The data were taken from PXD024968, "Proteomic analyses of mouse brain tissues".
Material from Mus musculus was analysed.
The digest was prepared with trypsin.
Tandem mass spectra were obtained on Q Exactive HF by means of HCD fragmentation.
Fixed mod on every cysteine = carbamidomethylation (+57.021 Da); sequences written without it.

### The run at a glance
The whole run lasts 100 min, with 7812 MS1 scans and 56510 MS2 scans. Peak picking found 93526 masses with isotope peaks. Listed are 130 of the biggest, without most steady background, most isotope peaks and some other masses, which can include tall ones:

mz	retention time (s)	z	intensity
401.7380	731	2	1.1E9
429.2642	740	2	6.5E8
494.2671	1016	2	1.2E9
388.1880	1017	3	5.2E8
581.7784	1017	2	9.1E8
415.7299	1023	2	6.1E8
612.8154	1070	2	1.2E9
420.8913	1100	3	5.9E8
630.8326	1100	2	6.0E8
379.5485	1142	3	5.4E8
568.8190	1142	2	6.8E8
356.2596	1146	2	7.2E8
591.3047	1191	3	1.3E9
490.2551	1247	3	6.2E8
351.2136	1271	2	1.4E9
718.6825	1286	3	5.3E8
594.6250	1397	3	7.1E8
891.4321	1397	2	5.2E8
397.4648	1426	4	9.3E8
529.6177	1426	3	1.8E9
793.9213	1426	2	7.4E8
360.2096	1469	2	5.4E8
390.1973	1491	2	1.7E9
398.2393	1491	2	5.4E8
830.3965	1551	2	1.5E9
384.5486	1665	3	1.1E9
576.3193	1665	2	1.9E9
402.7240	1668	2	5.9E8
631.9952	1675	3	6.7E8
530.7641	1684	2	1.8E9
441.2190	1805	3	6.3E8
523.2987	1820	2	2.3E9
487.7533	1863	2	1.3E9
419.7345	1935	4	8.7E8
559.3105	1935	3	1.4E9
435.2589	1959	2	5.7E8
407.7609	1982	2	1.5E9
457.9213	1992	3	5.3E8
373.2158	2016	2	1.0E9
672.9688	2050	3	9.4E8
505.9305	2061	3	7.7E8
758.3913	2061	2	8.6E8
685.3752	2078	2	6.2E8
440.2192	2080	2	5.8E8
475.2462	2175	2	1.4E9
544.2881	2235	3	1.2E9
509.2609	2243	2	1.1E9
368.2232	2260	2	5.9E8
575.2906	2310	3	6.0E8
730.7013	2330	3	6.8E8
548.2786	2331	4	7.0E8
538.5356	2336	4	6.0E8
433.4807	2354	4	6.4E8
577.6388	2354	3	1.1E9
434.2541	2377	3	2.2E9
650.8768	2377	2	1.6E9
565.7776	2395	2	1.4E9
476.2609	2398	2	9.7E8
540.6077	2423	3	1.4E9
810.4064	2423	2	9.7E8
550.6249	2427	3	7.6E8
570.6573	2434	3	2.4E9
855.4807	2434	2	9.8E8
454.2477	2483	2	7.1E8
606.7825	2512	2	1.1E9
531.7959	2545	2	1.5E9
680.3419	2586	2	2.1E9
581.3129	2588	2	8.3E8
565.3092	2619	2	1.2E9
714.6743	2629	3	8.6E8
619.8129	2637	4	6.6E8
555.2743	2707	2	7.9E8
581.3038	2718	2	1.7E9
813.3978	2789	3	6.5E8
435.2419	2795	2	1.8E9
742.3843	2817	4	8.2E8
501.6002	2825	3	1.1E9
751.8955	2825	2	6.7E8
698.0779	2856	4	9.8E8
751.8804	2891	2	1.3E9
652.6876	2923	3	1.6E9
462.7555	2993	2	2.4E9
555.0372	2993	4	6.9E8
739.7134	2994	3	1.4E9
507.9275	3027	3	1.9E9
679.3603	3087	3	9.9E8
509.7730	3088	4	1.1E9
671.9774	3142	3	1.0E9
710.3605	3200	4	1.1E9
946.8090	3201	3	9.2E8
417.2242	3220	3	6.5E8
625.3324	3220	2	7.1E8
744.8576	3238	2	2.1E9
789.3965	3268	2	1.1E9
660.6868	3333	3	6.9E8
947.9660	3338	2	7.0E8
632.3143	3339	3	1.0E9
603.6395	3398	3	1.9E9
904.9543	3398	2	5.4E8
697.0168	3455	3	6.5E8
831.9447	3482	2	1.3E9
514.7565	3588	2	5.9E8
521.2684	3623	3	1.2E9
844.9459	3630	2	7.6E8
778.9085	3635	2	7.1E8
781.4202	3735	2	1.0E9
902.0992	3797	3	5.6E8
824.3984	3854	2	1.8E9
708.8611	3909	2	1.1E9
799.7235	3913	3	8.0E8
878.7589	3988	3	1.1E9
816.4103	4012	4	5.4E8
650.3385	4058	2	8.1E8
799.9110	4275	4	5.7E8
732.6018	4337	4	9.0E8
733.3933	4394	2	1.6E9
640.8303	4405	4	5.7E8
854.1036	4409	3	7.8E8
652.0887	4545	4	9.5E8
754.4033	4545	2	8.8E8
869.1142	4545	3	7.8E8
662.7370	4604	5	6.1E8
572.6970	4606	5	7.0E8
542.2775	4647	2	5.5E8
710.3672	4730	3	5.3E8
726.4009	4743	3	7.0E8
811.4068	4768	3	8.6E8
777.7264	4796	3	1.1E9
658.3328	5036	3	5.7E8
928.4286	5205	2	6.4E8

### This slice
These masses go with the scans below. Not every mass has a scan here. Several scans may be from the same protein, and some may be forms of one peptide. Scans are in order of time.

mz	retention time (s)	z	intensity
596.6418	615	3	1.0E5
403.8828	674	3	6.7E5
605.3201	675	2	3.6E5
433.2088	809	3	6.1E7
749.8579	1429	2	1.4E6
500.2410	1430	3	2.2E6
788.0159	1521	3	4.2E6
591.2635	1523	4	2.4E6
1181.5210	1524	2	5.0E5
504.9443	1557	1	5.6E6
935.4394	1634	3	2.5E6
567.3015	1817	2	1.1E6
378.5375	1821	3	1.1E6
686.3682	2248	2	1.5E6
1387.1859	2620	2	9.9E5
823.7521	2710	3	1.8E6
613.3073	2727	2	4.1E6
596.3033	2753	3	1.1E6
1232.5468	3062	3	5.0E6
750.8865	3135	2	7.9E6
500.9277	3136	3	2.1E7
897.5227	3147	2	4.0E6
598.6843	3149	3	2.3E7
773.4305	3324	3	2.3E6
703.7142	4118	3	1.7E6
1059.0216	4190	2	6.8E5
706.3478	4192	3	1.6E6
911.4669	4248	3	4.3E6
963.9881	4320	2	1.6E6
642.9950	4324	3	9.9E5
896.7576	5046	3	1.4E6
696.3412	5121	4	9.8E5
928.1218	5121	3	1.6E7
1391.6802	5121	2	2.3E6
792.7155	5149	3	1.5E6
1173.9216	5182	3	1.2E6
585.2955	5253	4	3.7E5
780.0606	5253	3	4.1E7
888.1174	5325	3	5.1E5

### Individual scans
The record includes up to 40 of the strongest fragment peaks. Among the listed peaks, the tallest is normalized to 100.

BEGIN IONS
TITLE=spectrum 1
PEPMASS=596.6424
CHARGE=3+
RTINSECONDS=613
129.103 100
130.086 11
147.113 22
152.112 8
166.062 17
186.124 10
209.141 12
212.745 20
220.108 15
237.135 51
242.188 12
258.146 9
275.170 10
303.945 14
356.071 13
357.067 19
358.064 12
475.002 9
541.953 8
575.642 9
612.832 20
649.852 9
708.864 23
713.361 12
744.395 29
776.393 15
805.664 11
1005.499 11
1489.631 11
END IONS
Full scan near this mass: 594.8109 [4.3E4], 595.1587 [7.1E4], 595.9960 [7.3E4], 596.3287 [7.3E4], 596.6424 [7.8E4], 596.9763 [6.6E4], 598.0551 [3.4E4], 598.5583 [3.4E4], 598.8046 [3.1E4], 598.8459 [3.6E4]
Interpreted peaks: no ion series assigned
Shortlist: unassigned

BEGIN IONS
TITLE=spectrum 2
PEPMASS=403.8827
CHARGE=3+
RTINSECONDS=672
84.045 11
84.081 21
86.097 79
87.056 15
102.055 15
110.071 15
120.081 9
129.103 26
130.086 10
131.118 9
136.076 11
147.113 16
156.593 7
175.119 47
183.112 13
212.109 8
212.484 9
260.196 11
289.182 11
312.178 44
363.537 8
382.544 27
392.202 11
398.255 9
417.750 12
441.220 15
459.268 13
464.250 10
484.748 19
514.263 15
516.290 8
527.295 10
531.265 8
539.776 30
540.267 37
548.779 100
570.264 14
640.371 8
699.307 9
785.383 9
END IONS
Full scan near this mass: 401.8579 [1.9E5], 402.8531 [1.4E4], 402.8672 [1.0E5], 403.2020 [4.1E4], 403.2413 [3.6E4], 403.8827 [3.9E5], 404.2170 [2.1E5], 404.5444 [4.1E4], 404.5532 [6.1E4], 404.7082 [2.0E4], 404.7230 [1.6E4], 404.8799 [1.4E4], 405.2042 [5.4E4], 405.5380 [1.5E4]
Interpreted peaks:
| m/z | ion |
|---|---|
| 175.119 | y1 |
| 312.178 | y2 |
| 156.593 | y2²⁺ |
| 441.220 | y3 |
| 570.264 | y4 |
| 699.307 | y5 |
| 484.748 | y7²⁺ |
| 548.779 | y8²⁺ |
| 398.255 | b3 |
| 212.109 | y3-H2O²⁺ |
| 539.776 | y8-H2O²⁺ |
| 540.267 | y8-NH3²⁺ |
| 527.295 | internal QRLE |
| 84.045 | Imm-E-H2O |
| 86.097 | Imm-L/I |
| 102.055 | Imm-E |
| 110.071 | Imm-H |
Shortlist: {"LQRLEEEHR": "99%"}
From: Plectin (Plec, Q9QXS1)

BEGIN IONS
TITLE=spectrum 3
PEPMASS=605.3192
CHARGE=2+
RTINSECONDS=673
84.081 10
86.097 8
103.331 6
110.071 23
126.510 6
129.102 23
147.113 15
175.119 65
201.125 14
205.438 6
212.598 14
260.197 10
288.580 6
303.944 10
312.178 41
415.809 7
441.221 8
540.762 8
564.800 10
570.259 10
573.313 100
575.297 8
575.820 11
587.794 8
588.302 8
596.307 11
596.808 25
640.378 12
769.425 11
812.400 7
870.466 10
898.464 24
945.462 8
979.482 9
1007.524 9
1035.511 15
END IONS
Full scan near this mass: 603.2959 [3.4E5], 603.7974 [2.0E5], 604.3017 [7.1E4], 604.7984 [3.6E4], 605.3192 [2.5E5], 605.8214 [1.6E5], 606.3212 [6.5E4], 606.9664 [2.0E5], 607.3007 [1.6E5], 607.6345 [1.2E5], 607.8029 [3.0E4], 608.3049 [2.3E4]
The same neutral mass as scan 2, at another charge and at about the same time. The peaks in common include scan 2's y1, y2, y3 and y4.
Interpreted peaks:
| m/z | ion |
|---|---|
| 175.119 | y1 |
| 312.178 | y2 |
| 441.221 | y3 |
| 570.259 | y4 |
| 640.378 | b5 |
| 769.425 | b6 |
| 898.464 | b7 |
| 870.466 | a7 |
| 596.808 | p-NH3²⁺ |
| 86.097 | Imm-L/I |
| 110.071 | Imm-H |
Shortlist: {"LQRLEEEHR": "99%"}
From: Plectin (Plec, Q9QXS1)

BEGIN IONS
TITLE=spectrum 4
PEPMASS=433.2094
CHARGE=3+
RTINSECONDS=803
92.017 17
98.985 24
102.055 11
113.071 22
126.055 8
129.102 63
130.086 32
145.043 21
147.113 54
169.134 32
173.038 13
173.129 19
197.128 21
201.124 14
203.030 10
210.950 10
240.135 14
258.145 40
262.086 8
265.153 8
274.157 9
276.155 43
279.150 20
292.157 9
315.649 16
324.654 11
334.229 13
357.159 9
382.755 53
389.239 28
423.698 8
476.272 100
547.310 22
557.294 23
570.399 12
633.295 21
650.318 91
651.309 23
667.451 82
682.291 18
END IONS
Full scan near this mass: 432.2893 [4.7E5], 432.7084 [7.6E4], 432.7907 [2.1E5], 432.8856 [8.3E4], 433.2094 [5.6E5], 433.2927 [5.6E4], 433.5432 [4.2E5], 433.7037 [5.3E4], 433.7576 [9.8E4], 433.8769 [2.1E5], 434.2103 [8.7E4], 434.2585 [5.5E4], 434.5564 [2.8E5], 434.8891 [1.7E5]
Interpreted peaks: no ion series assigned
Shortlist: no reliable match

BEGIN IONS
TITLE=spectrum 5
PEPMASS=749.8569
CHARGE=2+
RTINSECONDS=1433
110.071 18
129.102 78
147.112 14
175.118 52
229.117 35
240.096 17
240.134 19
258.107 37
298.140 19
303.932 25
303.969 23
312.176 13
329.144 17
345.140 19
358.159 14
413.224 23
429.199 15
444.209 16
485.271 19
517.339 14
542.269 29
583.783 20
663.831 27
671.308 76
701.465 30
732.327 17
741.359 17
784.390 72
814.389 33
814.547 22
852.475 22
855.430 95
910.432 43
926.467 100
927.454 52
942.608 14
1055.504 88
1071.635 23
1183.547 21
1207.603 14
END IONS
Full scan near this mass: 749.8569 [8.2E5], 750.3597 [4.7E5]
Interpreted peaks:
| m/z | ion |
|---|---|
| 175.118 | y1 |
| 312.176 | y2 |
| 413.224 | y3 |
| 542.269 | y4 |
| 671.308 | y5 |
| 784.390 | y6 |
| 855.430 | y7 |
| 926.467 | y8 |
| 1055.504 | y9 |
| 444.209 | b4 |
| 298.140 | b3-H2O |
| 240.096 | internal EQ-H2O |
| 258.107 | internal EQ |
| 329.144 | internal QEA |
| 345.140 | internal SEQ |
| 110.071 | Imm-H |
Shortlist: {"VSEQEAALEETHR": "99%"}
From: Dystrophin (Dmd, P11531)
Probably mixed in: LDEAEQLALKGGKK (2+), giving y1 147.112, b2 229.117, b3 358.159, b4 429.199, y7 701.465, y8 814.547, y9 942.608

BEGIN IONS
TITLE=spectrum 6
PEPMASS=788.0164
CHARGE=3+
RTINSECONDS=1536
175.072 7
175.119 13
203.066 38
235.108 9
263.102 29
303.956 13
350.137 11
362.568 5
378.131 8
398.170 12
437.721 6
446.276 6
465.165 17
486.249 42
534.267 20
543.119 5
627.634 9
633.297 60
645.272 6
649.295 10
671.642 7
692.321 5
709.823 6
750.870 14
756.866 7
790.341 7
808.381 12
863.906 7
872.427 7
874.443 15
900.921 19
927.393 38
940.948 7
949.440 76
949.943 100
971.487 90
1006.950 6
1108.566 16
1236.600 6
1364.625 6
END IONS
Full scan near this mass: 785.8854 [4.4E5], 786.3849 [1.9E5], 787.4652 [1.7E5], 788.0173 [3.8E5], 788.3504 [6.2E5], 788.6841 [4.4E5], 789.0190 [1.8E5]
Interpreted peaks:
| m/z | ion |
|---|---|
| 175.119 | y1 |
| 534.267 | y5 |
| 649.295 | y6 |
| 874.443 | y8 |
| 437.721 | y8²⁺ |
| 971.487 | y9 |
| 486.249 | y9²⁺ |
| 1108.566 | y10 |
| 1236.600 | y11 |
| 750.870 | y13²⁺ |
| 808.381 | y14²⁺ |
| 900.921 | y16²⁺ |
| 949.440 | y17²⁺ |
| 1006.950 | y18²⁺ |
| 671.642 | y18³⁺ |
| 203.066 | b2 |
| 350.137 | b3 |
| 465.165 | b4 |
| 863.906 | y15-NH3²⁺ |
| 940.948 | y17-NH3²⁺ |
| 175.072 | a2 |
| 235.108 | internal DF-CO |
| 263.102 | internal DF |
| 378.131 | internal DFD |
| 398.170 | internal DPGQ |
| 949.943 | y17²⁺ M+1 |
Shortlist: {"SDFDPGQDTYQHPPKDSSGQR": "99%"}
From: Aconitate hydratase, mitochondrial (Aco2, Q99KI0)

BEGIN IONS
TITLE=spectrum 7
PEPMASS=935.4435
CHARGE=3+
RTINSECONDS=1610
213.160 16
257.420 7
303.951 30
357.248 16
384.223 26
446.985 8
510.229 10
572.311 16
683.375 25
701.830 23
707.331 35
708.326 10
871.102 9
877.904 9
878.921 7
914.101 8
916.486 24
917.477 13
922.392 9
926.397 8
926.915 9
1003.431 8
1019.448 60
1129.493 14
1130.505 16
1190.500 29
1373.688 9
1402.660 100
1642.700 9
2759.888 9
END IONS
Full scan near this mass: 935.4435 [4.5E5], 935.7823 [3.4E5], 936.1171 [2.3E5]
Interpreted peaks: no ion series assigned
Shortlist: not identified

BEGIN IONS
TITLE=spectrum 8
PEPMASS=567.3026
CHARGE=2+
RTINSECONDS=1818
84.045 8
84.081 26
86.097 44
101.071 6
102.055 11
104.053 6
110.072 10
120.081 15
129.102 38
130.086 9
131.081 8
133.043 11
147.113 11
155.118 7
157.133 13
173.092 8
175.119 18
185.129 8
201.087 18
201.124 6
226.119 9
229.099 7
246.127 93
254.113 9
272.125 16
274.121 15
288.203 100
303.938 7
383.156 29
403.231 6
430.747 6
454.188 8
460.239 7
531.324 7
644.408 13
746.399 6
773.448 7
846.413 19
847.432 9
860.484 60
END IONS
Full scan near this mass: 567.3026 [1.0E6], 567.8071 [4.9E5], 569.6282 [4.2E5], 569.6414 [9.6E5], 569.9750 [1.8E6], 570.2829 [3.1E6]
Interpreted peaks:
| m/z | ion |
|---|---|
| 175.119 | y1 |
| 288.203 | y2 |
| 403.231 | y3 |
| 531.324 | y4 |
| 644.408 | y5 |
| 773.448 | y6 |
| 860.484 | y7 |
| 430.747 | y7²⁺ |
| 274.121 | b2 |
| 846.413 | b7 |
| 133.043 | a1 |
| 246.127 | a2 |
| 201.124 | internal IS |
| 84.045 | Imm-E-H2O |
| 84.081 | Imm-K-NH3 |
| 86.097 | Imm-L/I |
| 102.055 | Imm-E |
Shortlist: {"CISELKDIR": "99%"}
From: Plectin (Plec, Q9QXS1)

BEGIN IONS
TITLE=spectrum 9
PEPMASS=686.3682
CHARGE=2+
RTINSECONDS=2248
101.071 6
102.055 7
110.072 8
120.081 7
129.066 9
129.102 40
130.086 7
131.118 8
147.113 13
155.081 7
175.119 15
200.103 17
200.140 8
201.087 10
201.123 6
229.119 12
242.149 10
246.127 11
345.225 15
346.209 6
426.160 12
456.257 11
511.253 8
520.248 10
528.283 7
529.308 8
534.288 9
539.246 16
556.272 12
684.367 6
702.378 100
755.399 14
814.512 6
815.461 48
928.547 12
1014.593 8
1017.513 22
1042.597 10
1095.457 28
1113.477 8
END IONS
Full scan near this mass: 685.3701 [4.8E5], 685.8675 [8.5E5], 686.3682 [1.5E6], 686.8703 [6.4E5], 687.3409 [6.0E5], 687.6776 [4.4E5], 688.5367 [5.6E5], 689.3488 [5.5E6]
Interpreted peaks:
| m/z | ion |
|---|---|
| 175.119 | y1 |
| 1017.513 | y8 |
| 242.149 | b2 |
| 101.071 | a1 |
| 120.081 | Imm-F |
Shortlist: {"QLLLDTTDKFR, carrying a sodium ion in place of a proton (+21.982 Da) at an undetermined site": "30%"}
From: Spectrin beta chain (Sptbn2, Q68FG2), if the peptide is right

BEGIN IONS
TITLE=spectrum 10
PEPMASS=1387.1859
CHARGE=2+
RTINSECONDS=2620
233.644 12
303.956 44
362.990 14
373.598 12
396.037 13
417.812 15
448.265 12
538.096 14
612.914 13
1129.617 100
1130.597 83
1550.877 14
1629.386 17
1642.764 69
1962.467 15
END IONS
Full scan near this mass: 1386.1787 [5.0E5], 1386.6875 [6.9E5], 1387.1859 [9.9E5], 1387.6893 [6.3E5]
Interpreted peaks: no ion series assigned
Shortlist: no peptide assigned

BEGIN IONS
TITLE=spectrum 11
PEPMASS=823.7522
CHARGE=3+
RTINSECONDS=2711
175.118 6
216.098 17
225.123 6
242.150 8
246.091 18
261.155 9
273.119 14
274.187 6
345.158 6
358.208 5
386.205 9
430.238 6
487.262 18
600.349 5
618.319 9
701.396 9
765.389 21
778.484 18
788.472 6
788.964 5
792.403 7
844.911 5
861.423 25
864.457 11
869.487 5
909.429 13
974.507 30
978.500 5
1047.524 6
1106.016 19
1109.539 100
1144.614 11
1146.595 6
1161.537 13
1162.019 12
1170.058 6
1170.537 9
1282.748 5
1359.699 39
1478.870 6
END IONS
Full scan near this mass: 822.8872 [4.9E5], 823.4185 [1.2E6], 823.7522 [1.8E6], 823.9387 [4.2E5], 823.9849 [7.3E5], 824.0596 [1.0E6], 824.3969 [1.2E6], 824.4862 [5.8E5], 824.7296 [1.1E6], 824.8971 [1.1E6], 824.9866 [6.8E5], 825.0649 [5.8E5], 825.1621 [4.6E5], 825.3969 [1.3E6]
Interpreted peaks: no ion series assigned
Shortlist: no confident match

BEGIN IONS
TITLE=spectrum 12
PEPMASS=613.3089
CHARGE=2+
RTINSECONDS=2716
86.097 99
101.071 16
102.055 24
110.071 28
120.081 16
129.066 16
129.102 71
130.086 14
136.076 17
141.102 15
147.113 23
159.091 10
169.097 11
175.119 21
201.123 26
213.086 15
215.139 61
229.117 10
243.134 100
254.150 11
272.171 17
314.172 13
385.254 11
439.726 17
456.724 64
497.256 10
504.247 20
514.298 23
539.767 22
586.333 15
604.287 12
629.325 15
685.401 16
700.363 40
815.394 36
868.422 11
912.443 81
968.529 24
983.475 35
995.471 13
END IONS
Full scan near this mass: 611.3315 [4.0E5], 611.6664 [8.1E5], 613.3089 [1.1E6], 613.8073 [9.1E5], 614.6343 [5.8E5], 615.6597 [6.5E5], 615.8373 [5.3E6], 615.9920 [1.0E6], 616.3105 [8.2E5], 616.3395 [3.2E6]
Interpreted peaks:
| m/z | ion |
|---|---|
| 175.119 | y1 |
| 272.171 | y2 |
| 385.254 | y3 |
| 514.298 | y4 |
| 629.325 | y5 |
| 700.363 | y6 |
| 815.394 | y7 |
| 912.443 | y8 |
| 456.724 | y8²⁺ |
| 983.475 | y9 |
| 243.134 | b2 |
| 314.172 | b3 |
| 215.139 | a2 |
| 141.102 | internal AP-CO |
| 169.097 | internal AP |
| 213.086 | internal PD |
| 86.097 | Imm-L/I |
| 102.055 | Imm-E |
Shortlist: {"LEAPDADELPR": "99%"}
From: Aconitate hydratase, mitochondrial (Aco2, Q99KI0)

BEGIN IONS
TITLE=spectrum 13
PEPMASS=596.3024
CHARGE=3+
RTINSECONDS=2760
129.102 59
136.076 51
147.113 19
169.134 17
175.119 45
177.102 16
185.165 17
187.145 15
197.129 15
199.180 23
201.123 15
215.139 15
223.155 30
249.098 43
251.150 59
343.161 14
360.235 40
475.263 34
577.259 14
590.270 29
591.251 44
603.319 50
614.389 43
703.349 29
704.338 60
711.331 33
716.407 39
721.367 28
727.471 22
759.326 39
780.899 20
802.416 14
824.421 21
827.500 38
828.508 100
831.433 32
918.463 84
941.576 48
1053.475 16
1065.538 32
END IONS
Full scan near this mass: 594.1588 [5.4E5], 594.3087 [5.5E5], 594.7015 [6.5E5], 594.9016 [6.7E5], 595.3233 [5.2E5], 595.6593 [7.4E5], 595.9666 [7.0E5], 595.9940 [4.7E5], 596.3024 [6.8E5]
Interpreted peaks:
| m/z | ion |
|---|---|
| 175.119 | y1 |
| 360.235 | y3 |
| 475.263 | y4 |
| 603.319 | y5 |
| 716.407 | y6 |
| 831.433 | y7 |
| 918.463 | y8 |
| 1065.538 | y9 |
| 704.338 | y12²⁺ |
| 721.367 | b6 |
| 249.098 | b2-NH3 |
| 590.270 | b5-H2O |
| 591.251 | b5-NH3 |
| 703.349 | b6-H2O |
| 1053.475 | b9-NH3 |
| 223.155 | internal HI-CO |
| 251.150 | internal HI |
| 343.161 | internal IDN |
Shortlist: {"QHIDNLFSDLQDGKR with an M+1 precursor": "99%"}
From: Dystrophin (Dmd, P11531)

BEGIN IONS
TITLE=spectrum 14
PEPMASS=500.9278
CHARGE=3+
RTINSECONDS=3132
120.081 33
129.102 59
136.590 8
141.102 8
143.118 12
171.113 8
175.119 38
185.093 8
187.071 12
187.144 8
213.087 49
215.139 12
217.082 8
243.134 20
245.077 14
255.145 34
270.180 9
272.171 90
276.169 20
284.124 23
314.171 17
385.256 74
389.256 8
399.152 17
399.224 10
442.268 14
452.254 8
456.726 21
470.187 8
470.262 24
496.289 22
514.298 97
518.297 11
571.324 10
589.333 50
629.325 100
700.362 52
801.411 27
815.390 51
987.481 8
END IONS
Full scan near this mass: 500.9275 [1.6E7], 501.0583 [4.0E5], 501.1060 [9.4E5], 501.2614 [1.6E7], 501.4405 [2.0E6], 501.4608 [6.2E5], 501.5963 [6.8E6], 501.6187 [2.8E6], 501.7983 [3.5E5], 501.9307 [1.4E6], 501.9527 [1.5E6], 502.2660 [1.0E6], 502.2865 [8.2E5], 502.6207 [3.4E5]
Against scan 12, the neutral mass is about 275.16 Da heavier. Recurring here: scan 12's y1, y2, y3, y4, y5, y6, y7 and y8²⁺. Shifted by that mass: that scan's b2 to 518.297 (b4 here), b3 to 589.333 (b5 here).
Interpreted peaks:
| m/z | ion |
|---|---|
| 175.119 | y1 |
| 272.171 | y2 |
| 136.590 | y2²⁺ |
| 385.256 | y3 |
| 514.298 | y4 |
| 629.325 | y5 |
| 700.362 | y6 |
| 815.390 | y7 |
| 456.726 | y8²⁺ |
| 276.169 | b2 |
| 389.256 | b3 |
| 518.297 | b4 |
| 589.333 | b5 |
| 801.411 | b7 |
| 987.481 | b9 |
| 255.145 | y2-NH3 |
| 496.289 | y4-H2O |
| 571.324 | b5-H2O |
| 185.093 | internal PD-CO |
| 187.071 | internal DA |
| 213.087 | internal PD |
| 215.139 | internal LE-CO |
| 217.082 | internal DE-CO |
| 243.134 | internal LE |
| 245.077 | internal DE |
| 284.124 | internal APD |
| 314.171 | internal LEA |
| 399.152 | internal PDAD |
| 442.268 | internal KLEA |
| 120.081 | Imm-F |
Shortlist: {"FKLEAPDADELPR": "98%"}
From: Aconitate hydratase, mitochondrial (Aco2, Q99KI0)

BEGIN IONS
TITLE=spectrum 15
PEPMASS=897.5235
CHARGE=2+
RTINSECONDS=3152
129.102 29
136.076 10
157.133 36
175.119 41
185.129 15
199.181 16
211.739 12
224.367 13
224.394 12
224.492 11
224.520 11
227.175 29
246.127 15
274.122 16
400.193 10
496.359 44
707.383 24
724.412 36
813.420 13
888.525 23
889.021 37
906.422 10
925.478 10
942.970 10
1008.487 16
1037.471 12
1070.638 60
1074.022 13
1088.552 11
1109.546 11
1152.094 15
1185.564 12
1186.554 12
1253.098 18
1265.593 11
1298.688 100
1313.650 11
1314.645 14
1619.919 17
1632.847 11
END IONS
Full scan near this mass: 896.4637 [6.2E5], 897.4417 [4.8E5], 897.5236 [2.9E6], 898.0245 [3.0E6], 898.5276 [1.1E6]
Interpreted peaks:
| m/z | ion |
|---|---|
| 175.119 | y1 |
| 724.412 | y7 |
| 925.478 | y9 |
| 1088.552 | y10 |
| 1298.688 | y12 |
| 227.175 | b2 |
| 496.359 | b4 |
| 1070.638 | b9 |
| 1619.919 | b15 |
| 400.193 | y4-NH3 |
| 707.383 | y7-NH3 |
| 199.181 | a2 |
| 888.525 | p-H2O²⁺ |
| 136.076 | Imm-Y |
| 889.021 | p-H2O²⁺ M+1 |
Shortlist: {"ILIRPLYSNPPLNGAR": "90%"}
From: Aspartate aminotransferase, mitochondrial (Got2, P05202)

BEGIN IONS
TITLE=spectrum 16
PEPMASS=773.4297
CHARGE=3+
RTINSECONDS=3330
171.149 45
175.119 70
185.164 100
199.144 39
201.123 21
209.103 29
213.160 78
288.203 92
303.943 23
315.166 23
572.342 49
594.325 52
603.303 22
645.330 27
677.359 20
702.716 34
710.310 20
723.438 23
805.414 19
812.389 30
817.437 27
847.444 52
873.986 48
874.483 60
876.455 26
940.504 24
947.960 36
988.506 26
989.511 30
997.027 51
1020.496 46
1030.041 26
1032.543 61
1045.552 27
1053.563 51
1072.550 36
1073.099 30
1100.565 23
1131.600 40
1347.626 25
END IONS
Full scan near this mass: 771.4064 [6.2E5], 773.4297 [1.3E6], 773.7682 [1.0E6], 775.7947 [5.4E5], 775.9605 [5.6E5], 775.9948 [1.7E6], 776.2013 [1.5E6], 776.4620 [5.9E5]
Interpreted peaks:
| m/z | ion |
|---|---|
| 175.119 | y1 |
| 288.203 | y2 |
| 603.303 | y5 |
| 1030.041 | y18²⁺ |
| 847.444 | y15-H2O²⁺ |
| 1072.550 | b9-NH3 |
Shortlist: {"EKISFENLKLATELPDAELR with an M+2 precursor": "30%", "VITADEYLENALKLIPGMSIK": "5%"}
The fragments do not clearly separate these candidates.
From: Cullin-5 (Cul5, Q9D5V5), if the peptide is right

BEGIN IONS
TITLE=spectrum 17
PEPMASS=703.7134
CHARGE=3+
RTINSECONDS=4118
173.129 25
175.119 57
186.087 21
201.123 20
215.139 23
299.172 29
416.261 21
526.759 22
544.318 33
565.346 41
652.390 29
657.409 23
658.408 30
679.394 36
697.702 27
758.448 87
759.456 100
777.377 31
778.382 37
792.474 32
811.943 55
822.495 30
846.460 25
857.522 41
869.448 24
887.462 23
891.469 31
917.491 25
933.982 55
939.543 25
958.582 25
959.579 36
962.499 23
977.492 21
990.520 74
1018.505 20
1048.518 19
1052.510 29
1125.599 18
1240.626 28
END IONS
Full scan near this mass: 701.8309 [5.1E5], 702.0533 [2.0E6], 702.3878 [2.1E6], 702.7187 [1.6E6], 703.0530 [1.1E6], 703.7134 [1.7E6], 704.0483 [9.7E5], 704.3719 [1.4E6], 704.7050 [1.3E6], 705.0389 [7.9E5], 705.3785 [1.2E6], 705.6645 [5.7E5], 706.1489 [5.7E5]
Interpreted peaks:
| m/z | ion |
|---|---|
| 175.119 | y1 |
| 652.390 | y5 |
| 822.495 | y7 |
| 811.943 | y13²⁺ |
| 933.982 | y15²⁺ |
| 990.520 | y16²⁺ |
| 777.377 | b13-NH3²⁺ |
| 697.702 | p-NH3³⁺ |
Shortlist: {"KLEDLRSEWEAVNHLLR with an M+1 precursor": "90%"}
From: Dystrophin (Dmd, P11531)

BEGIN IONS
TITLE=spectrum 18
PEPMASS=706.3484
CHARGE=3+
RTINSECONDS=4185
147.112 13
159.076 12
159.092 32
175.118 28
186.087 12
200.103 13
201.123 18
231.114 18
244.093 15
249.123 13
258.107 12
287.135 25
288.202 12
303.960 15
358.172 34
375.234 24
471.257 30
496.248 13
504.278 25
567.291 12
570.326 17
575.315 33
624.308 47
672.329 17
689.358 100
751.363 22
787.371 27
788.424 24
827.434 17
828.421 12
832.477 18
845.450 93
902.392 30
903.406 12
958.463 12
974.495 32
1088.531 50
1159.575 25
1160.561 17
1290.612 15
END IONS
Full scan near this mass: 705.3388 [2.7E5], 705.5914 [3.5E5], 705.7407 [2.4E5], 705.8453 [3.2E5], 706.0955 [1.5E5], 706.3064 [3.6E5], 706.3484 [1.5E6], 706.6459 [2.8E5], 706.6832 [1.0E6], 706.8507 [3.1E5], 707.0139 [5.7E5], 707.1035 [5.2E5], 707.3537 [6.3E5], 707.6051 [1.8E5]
Interpreted peaks:
| m/z | ion |
|---|---|
| 175.118 | y1 |
| 288.202 | y2 |
| 375.234 | y3 |
| 504.278 | y4 |
| 575.315 | y5 |
| 689.358 | y6 |
| 788.424 | y7 |
| 845.450 | y8 |
| 974.495 | y9 |
| 1088.531 | y10 |
| 1159.575 | y11 |
| 1290.612 | y12 |
| 159.076 | b2 |
| 287.135 | b3 |
| 358.172 | b4 |
| 471.257 | b5 |
| 570.326 | b6 |
| 827.434 | b8 |
| 958.463 | b9 |
| 672.329 | y6-NH3 |
| 828.421 | y8-NH3 |
| 186.087 | internal AN |
| 200.103 | internal AQ |
| 201.123 | internal SI |
| 244.093 | internal NE |
| 258.107 | internal EQ |
Shortlist: {"SAQALVEQMANEGVNAESIR": "99%"}
From: Dystrophin (Dmd, P11531)
Probably mixed in: MINEFGYCSLDYGAAYSR (3+), giving y4 496.248, y5 567.291, y6 624.308, y7 787.371

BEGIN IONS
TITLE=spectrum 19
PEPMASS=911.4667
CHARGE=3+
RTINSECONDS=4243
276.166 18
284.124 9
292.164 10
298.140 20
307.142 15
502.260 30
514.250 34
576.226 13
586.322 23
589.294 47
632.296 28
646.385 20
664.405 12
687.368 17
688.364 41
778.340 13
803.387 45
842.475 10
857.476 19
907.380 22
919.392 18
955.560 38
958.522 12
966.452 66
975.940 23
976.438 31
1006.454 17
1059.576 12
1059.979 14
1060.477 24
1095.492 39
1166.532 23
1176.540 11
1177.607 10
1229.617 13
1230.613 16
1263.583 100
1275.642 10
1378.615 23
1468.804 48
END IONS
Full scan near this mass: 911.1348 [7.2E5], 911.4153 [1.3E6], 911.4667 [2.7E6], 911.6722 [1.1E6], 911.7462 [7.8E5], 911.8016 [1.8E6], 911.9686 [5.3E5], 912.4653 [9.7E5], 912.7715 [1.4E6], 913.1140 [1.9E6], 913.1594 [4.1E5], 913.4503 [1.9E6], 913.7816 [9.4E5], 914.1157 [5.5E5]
Interpreted peaks: no ion series assigned
Shortlist: unidentified

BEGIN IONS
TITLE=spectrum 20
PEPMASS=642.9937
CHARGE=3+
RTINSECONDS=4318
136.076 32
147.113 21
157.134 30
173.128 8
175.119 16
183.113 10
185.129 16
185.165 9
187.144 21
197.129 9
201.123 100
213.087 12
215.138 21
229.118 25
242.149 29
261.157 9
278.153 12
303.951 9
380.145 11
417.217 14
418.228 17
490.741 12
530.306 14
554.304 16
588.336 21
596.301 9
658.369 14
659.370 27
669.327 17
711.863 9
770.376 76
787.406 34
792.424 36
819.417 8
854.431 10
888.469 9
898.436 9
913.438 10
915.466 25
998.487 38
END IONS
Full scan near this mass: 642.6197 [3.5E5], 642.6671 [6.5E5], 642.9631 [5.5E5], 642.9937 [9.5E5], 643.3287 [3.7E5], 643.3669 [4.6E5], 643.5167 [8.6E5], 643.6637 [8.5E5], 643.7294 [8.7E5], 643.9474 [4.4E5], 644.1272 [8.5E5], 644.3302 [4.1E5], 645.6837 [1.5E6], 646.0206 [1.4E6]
Interpreted peaks:
| m/z | ion |
|---|---|
| 175.119 | y1 |
| 417.217 | y3 |
| 530.306 | y4 |
| 658.369 | y5 |
| 787.406 | y6 |
| 915.466 | y7 |
| 242.149 | b2 |
| 913.438 | b7 |
| 770.376 | y6-NH3 |
| 898.436 | y7-NH3 |
Shortlist: {"IQIQWDEVQEQLQNR": "99%"}
From: Dystrophin (Dmd, P11531)

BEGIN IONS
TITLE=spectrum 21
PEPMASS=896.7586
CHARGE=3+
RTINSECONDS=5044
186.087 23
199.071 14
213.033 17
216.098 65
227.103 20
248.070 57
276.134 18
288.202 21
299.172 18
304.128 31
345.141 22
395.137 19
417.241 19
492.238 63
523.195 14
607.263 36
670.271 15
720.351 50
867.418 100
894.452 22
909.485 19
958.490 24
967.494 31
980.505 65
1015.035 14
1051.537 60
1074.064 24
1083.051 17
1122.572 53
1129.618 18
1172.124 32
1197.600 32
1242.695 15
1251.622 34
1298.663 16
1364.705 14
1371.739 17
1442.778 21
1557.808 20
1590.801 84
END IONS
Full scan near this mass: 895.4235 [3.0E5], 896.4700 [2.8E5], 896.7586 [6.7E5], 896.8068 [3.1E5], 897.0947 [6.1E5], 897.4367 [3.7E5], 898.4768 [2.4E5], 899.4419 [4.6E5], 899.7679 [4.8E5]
Interpreted peaks:
| m/z | ion |
|---|---|
| 492.238 | y3 |
| 607.263 | y4 |
| 720.351 | y5 |
| 867.418 | y6 |
| 980.505 | y7 |
| 1051.537 | y8 |
| 1122.572 | y9 |
| 1251.622 | y10 |
| 1364.705 | y11 |
| 1590.801 | y13 |
| 1083.051 | y18²⁺ |
| 248.070 | b2 |
| 395.137 | b3 |
| 523.195 | b4 |
| 670.271 | b5 |
| 186.087 | internal AN |
| 227.103 | internal PE |
| 276.134 | internal FQ |
Shortlist: {"SCFQFANNKPEIEAALFLDWMR with an M+1 precursor": "50%", "SCFQFAN[Deamidated]NKPEIEAALFLDWMR": "15%", "SCFQFANN[Deamidated]KPEIEAALFLDWMR": "10%"}
From: Dystrophin (Dmd, P11531), if the peptide is right

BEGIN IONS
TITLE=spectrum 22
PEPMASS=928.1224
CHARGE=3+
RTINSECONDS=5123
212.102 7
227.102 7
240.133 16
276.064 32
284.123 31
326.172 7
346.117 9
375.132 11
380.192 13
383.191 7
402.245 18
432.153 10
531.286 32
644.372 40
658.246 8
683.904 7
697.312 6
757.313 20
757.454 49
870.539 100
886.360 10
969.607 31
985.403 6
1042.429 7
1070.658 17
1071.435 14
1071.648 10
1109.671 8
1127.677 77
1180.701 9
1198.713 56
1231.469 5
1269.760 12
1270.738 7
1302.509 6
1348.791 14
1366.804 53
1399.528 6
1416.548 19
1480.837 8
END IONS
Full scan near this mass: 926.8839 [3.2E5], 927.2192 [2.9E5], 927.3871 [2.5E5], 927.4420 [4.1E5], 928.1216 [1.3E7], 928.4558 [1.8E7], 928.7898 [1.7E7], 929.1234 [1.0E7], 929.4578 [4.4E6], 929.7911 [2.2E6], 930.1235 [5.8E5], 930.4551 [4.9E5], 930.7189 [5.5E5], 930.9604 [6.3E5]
Interpreted peaks:
| m/z | ion |
|---|---|
| 402.245 | y3 |
| 531.286 | y4 |
| 644.372 | y5 |
| 757.454 | y6 |
| 870.539 | y7 |
| 969.607 | y8 |
| 1070.658 | y9 |
| 1127.677 | y10 |
| 1198.713 | y11 |
| 1269.760 | y12 |
| 1366.804 | y13 |
| 683.904 | y13²⁺ |
| 1480.837 | y14 |
| 276.064 | b2 |
| 375.132 | b3 |
| 432.153 | b4 |
| 658.246 | b6 |
| 757.313 | b7 |
| 886.360 | b8 |
| 1071.435 | b10 |
| 1231.469 | b11 |
| 1302.509 | b12 |
| 1416.548 | b13 |
| 1109.671 | y10-H2O |
| 1180.701 | y11-H2O |
| 1348.791 | y13-H2O |
| 1399.528 | b13-NH3 |
| 212.102 | internal NP |
| 227.102 | internal PE |
| 240.133 | internal PAA |
| 284.123 | internal GPE |
| 326.172 | internal PEV |
| 346.117 | internal NAC |
| 383.191 | internal VGPE |
Shortlist: {"DCVGPEVENACANPAAGTVILLENLR": "99%"}
From: Phosphoglycerate kinase 1 (Pgk1, P09411)

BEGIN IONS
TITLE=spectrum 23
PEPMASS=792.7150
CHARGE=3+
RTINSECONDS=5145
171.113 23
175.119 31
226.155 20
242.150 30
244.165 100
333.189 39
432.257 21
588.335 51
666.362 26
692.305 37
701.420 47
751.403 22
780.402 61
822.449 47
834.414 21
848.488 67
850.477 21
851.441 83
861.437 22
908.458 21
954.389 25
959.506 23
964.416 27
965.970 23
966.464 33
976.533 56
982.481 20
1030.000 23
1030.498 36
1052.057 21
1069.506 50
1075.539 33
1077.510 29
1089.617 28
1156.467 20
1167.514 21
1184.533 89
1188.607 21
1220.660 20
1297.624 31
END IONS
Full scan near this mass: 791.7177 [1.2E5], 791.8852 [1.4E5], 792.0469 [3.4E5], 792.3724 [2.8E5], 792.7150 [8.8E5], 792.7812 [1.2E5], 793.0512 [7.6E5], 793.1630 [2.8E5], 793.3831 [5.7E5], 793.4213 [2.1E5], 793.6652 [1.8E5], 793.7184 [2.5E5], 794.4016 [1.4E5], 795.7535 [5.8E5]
Interpreted peaks:
| m/z | ion |
|---|---|
| 244.165 | y2 |
| 588.335 | y6 |
| 701.420 | y7 |
| 848.488 | y8 |
| 976.533 | y9 |
| 1089.617 | y10 |
| 1220.660 | y11 |
| 965.970 | y18²⁺ |
| 1030.000 | y19²⁺ |
| 171.113 | b2 |
| 954.389 | b9 |
| 1156.467 | b11 |
| 226.155 | y2-H2O |
| 242.150 | y5-H2O²⁺ |
| 959.506 | y9-NH3 |
| 966.464 | y18²⁺ M+1 |
| 1030.498 | y19²⁺ M+1 |
Shortlist: {"VAM[Oxidation]QDATAQMAMLQFISSGLPK with a sodium ion in place of a proton (+21.982 Da) (unlocalised)": "85%"}
From: Aconitate hydratase, mitochondrial (Aco2, Q99KI0)

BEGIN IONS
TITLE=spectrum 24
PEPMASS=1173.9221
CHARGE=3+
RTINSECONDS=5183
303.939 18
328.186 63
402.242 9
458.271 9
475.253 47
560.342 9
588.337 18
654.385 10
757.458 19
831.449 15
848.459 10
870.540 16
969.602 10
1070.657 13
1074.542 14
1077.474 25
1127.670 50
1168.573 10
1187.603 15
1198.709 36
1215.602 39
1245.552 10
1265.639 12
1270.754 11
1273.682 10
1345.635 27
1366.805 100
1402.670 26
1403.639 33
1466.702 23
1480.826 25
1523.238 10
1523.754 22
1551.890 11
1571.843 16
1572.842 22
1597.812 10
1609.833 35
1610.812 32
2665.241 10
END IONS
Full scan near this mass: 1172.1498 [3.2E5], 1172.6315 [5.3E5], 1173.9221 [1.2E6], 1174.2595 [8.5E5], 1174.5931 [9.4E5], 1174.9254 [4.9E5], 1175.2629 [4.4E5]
Against scan 22, this peptide measures about 737.40 Da heavier. The peaks in common include that scan's y6, y7, y8, y9, y10, y11, y13 and y14.
Interpreted peaks:
| m/z | ion |
|---|---|
| 402.242 | y3 |
| 757.458 | y6 |
| 870.540 | y7 |
| 969.602 | y8 |
| 1070.657 | y9 |
| 1127.670 | y10 |
| 1198.709 | y11 |
| 1366.805 | y13 |
| 1480.826 | y14 |
| 1551.890 | y15 |
| 1215.602 | y23²⁺ |
| 1402.670 | y26²⁺ |
| 1466.702 | y27²⁺ |
| 1523.238 | y28²⁺ |
| 328.186 | b3 |
| 475.253 | b4 |
| 588.337 | b5 |
| 831.449 | b7 |
| 1077.474 | b19²⁺ |
| 560.342 | a5 |
Shortlist: {"DVLFLKDCVGPEVENACANPAAGTVILLENLR + a sodium ion in place of a proton (+21.982 Da) (site open)": "90%"}
From: Phosphoglycerate kinase 1 (Pgk1, P09411)

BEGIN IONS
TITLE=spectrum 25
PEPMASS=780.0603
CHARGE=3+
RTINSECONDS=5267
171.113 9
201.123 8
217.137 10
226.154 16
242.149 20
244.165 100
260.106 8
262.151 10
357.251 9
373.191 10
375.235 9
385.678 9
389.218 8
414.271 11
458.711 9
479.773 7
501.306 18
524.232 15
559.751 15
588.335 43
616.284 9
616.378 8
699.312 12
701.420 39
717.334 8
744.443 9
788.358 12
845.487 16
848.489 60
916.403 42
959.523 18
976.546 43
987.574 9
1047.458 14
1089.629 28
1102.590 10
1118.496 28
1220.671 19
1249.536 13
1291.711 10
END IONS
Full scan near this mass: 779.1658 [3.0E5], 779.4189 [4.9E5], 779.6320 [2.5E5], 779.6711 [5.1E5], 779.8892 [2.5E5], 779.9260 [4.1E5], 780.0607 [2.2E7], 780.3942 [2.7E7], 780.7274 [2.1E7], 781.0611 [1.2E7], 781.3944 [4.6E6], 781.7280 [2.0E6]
Compared with scan 23, this peptide measures about 37.96 Da lighter. Shared peaks include that scan's b2, y2, y6, y7, y8, y9, y10 and y11. Shifted by that mass: scan 23's b11 to 1118.496.
Interpreted peaks:
| m/z | ion |
|---|---|
| 244.165 | y2 |
| 357.251 | y3 |
| 414.271 | y4 |
| 501.306 | y5 |
| 588.335 | y6 |
| 701.420 | y7 |
| 848.489 | y8 |
| 976.546 | y9 |
| 1089.629 | y10 |
| 1220.671 | y11 |
| 1291.711 | y12 |
| 171.113 | b2 |
| 788.358 | b8 |
| 1047.458 | b10 |
| 1118.496 | b11 |
| 1249.536 | b12 |
| 226.154 | y2-H2O |
| 242.149 | y5-H2O²⁺ |
| 959.523 | y9-NH3 |
| 479.773 | y9-H2O²⁺ |
| 699.312 | b7-H2O |
| 201.123 | internal IS |
| 260.106 | internal MQ |
| 373.191 | internal MLQ |
| 389.218 | internal LQF |
Shortlist: {"VAMQDATAQMAMLQFISSGLPK": "99%"}
From: Aconitate hydratase, mitochondrial (Aco2, Q99KI0)
Probably mixed in: EVAAFAQFGSDLDAATQQLLSR (3+), giving y2 262.151, y3 375.235, y5 616.378, y7 845.487, y10 1102.590

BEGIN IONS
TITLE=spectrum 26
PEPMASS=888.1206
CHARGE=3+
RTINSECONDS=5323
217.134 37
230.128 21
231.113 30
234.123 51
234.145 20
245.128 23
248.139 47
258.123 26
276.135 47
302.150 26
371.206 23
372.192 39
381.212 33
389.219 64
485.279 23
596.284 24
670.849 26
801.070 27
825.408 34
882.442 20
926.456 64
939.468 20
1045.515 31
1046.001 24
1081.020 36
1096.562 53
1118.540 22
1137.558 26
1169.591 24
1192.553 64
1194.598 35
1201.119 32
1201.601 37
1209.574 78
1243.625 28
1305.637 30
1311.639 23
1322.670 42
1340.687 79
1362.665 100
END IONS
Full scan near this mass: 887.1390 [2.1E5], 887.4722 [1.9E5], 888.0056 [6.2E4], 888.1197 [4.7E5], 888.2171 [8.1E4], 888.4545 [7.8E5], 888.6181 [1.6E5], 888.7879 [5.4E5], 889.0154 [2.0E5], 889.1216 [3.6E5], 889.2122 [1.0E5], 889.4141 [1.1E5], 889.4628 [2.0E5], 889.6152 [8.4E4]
Interpreted peaks:
| m/z | ion |
|---|---|
| 234.145 | y2 |
| 381.212 | y3 |
| 825.408 | y8 |
| 926.456 | y9 |
| 1096.562 | y11 |
| 1243.625 | y12 |
| 1340.687 | y13 |
| 670.849 | y13²⁺ |
| 1045.515 | y20²⁺ |
| 1081.020 | y21²⁺ |
| 1137.558 | y22²⁺ |
| 276.135 | b2 |
| 389.219 | b3 |
| 1209.574 | b11 |
| 1322.670 | b12 |
| 258.123 | b2-H2O |
| 371.206 | b3-H2O |
| 372.192 | b3-NH3 |
| 485.279 | b4-NH3 |
| 1192.553 | b11-NH3 |
| 1305.637 | b12-NH3 |
| 248.139 | a2 |
| 882.442 | p-NH3³⁺ |
| 217.134 | internal PF-CO |
| 245.128 | internal PF |
| 302.150 | internal PFG |
Shortlist: {"QFLLAAEAIDDIPFGITSNSGVFSK with a sodium ion in place of a proton (+21.982 Da) (unlocalised)": "90%"}
From: Protein disulfide-isomerase (P4hb, P09103)

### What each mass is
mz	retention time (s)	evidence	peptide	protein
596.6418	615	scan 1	not assigned	-
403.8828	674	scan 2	LQRLEEEHR	Plec
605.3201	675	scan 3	LQRLEEEHR	Plec
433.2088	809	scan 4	not assigned	-
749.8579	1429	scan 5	VSEQEAALEETHR	Dmd
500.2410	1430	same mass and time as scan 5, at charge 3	VSEQEAALEETHR	Dmd
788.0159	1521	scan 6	SDFDPGQDTYQHPPKDSSGQR	Aco2
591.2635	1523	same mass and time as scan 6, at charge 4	SDFDPGQDTYQHPPKDSSGQR	Aco2
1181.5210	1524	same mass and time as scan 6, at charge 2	SDFDPGQDTYQHPPKDSSGQR	Aco2
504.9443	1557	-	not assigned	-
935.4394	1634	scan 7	not assigned	-
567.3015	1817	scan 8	CISELKDIR	Plec
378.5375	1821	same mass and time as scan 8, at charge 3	CISELKDIR	Plec
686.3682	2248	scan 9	QLLLDTTDKFR and a sodium ion in place of a proton (+21.982 Da), position not fixed by the fragments (only a guess)	Sptbn2, if the peptide is right
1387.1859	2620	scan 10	not assigned	-
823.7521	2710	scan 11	not assigned	-
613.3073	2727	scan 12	LEAPDADELPR	Aco2
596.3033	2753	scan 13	QHIDNLFSDLQDGKR with an M+1 precursor	Dmd
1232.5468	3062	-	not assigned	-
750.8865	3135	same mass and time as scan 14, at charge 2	FKLEAPDADELPR	Aco2
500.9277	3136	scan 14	FKLEAPDADELPR	Aco2
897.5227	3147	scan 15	ILIRPLYSNPPLNGAR	Got2
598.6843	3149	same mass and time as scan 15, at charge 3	ILIRPLYSNPPLNGAR	Got2
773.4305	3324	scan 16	EKISFENLKLATELPDAELR with an M+2 precursor (only a guess)	Cul5, if the peptide is right
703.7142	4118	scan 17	KLEDLRSEWEAVNHLLR with an M+1 precursor	Dmd
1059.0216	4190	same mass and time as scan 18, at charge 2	SAQALVEQMANEGVNAESIR	Dmd
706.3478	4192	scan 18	SAQALVEQMANEGVNAESIR	Dmd
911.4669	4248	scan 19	not assigned	-
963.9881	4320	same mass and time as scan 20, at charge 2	IQIQWDEVQEQLQNR	Dmd
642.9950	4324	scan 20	IQIQWDEVQEQLQNR	Dmd
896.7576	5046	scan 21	SCFQFANNKPEIEAALFLDWMR with an M+1 precursor (only a guess)	Dmd, if the peptide is right
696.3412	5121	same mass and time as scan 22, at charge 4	DCVGPEVENACANPAAGTVILLENLR	Pgk1
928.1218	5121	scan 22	DCVGPEVENACANPAAGTVILLENLR	Pgk1
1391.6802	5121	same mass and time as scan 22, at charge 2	DCVGPEVENACANPAAGTVILLENLR	Pgk1
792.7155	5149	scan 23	VAM[Oxidation]QDATAQMAMLQFISSGLPK plus a sodium ion in place of a proton (+21.982 Da), site not determined	Aco2
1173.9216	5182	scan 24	DVLFLKDCVGPEVENACANPAAGTVILLENLR, carrying a sodium ion in place of a proton (+21.982 Da) at an undetermined site	Pgk1
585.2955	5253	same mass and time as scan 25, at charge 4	VAMQDATAQMAMLQFISSGLPK	Aco2
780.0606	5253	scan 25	VAMQDATAQMAMLQFISSGLPK	Aco2
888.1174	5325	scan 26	QFLLAAEAIDDIPFGITSNSGVFSK with a sodium ion in place of a proton (+21.982 Da); the site is not settled	P4hb

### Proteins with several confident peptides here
- Scans 2, 3 and 8: 2 peptides of Plectin (Plec, Q9QXS1). These scans cover residues 1130-1138 and 2743-2751 of its 4691 residues.
- Scans 5, 13, 17, 18 and 20: 5 peptides of Dystrophin (Dmd, P11531). These scans cover residues 35-49, 785-804, 2395-2411, 2550-2564 and 2670-2682 of its 3678 residues. Scan 21 may belong here too.
- Scans 6, 12, 14, 23 and 25: 4 peptides of Aconitate hydratase, mitochondrial (Aco2, Q99KI0). These scans cover residues 96-117 and 522-555 of its 780 residues.
- Scans 22 and 24: 2 peptides of Phosphoglycerate kinase 1 (Pgk1, P09411). These scans cover residues 92-123 of its 417 residues.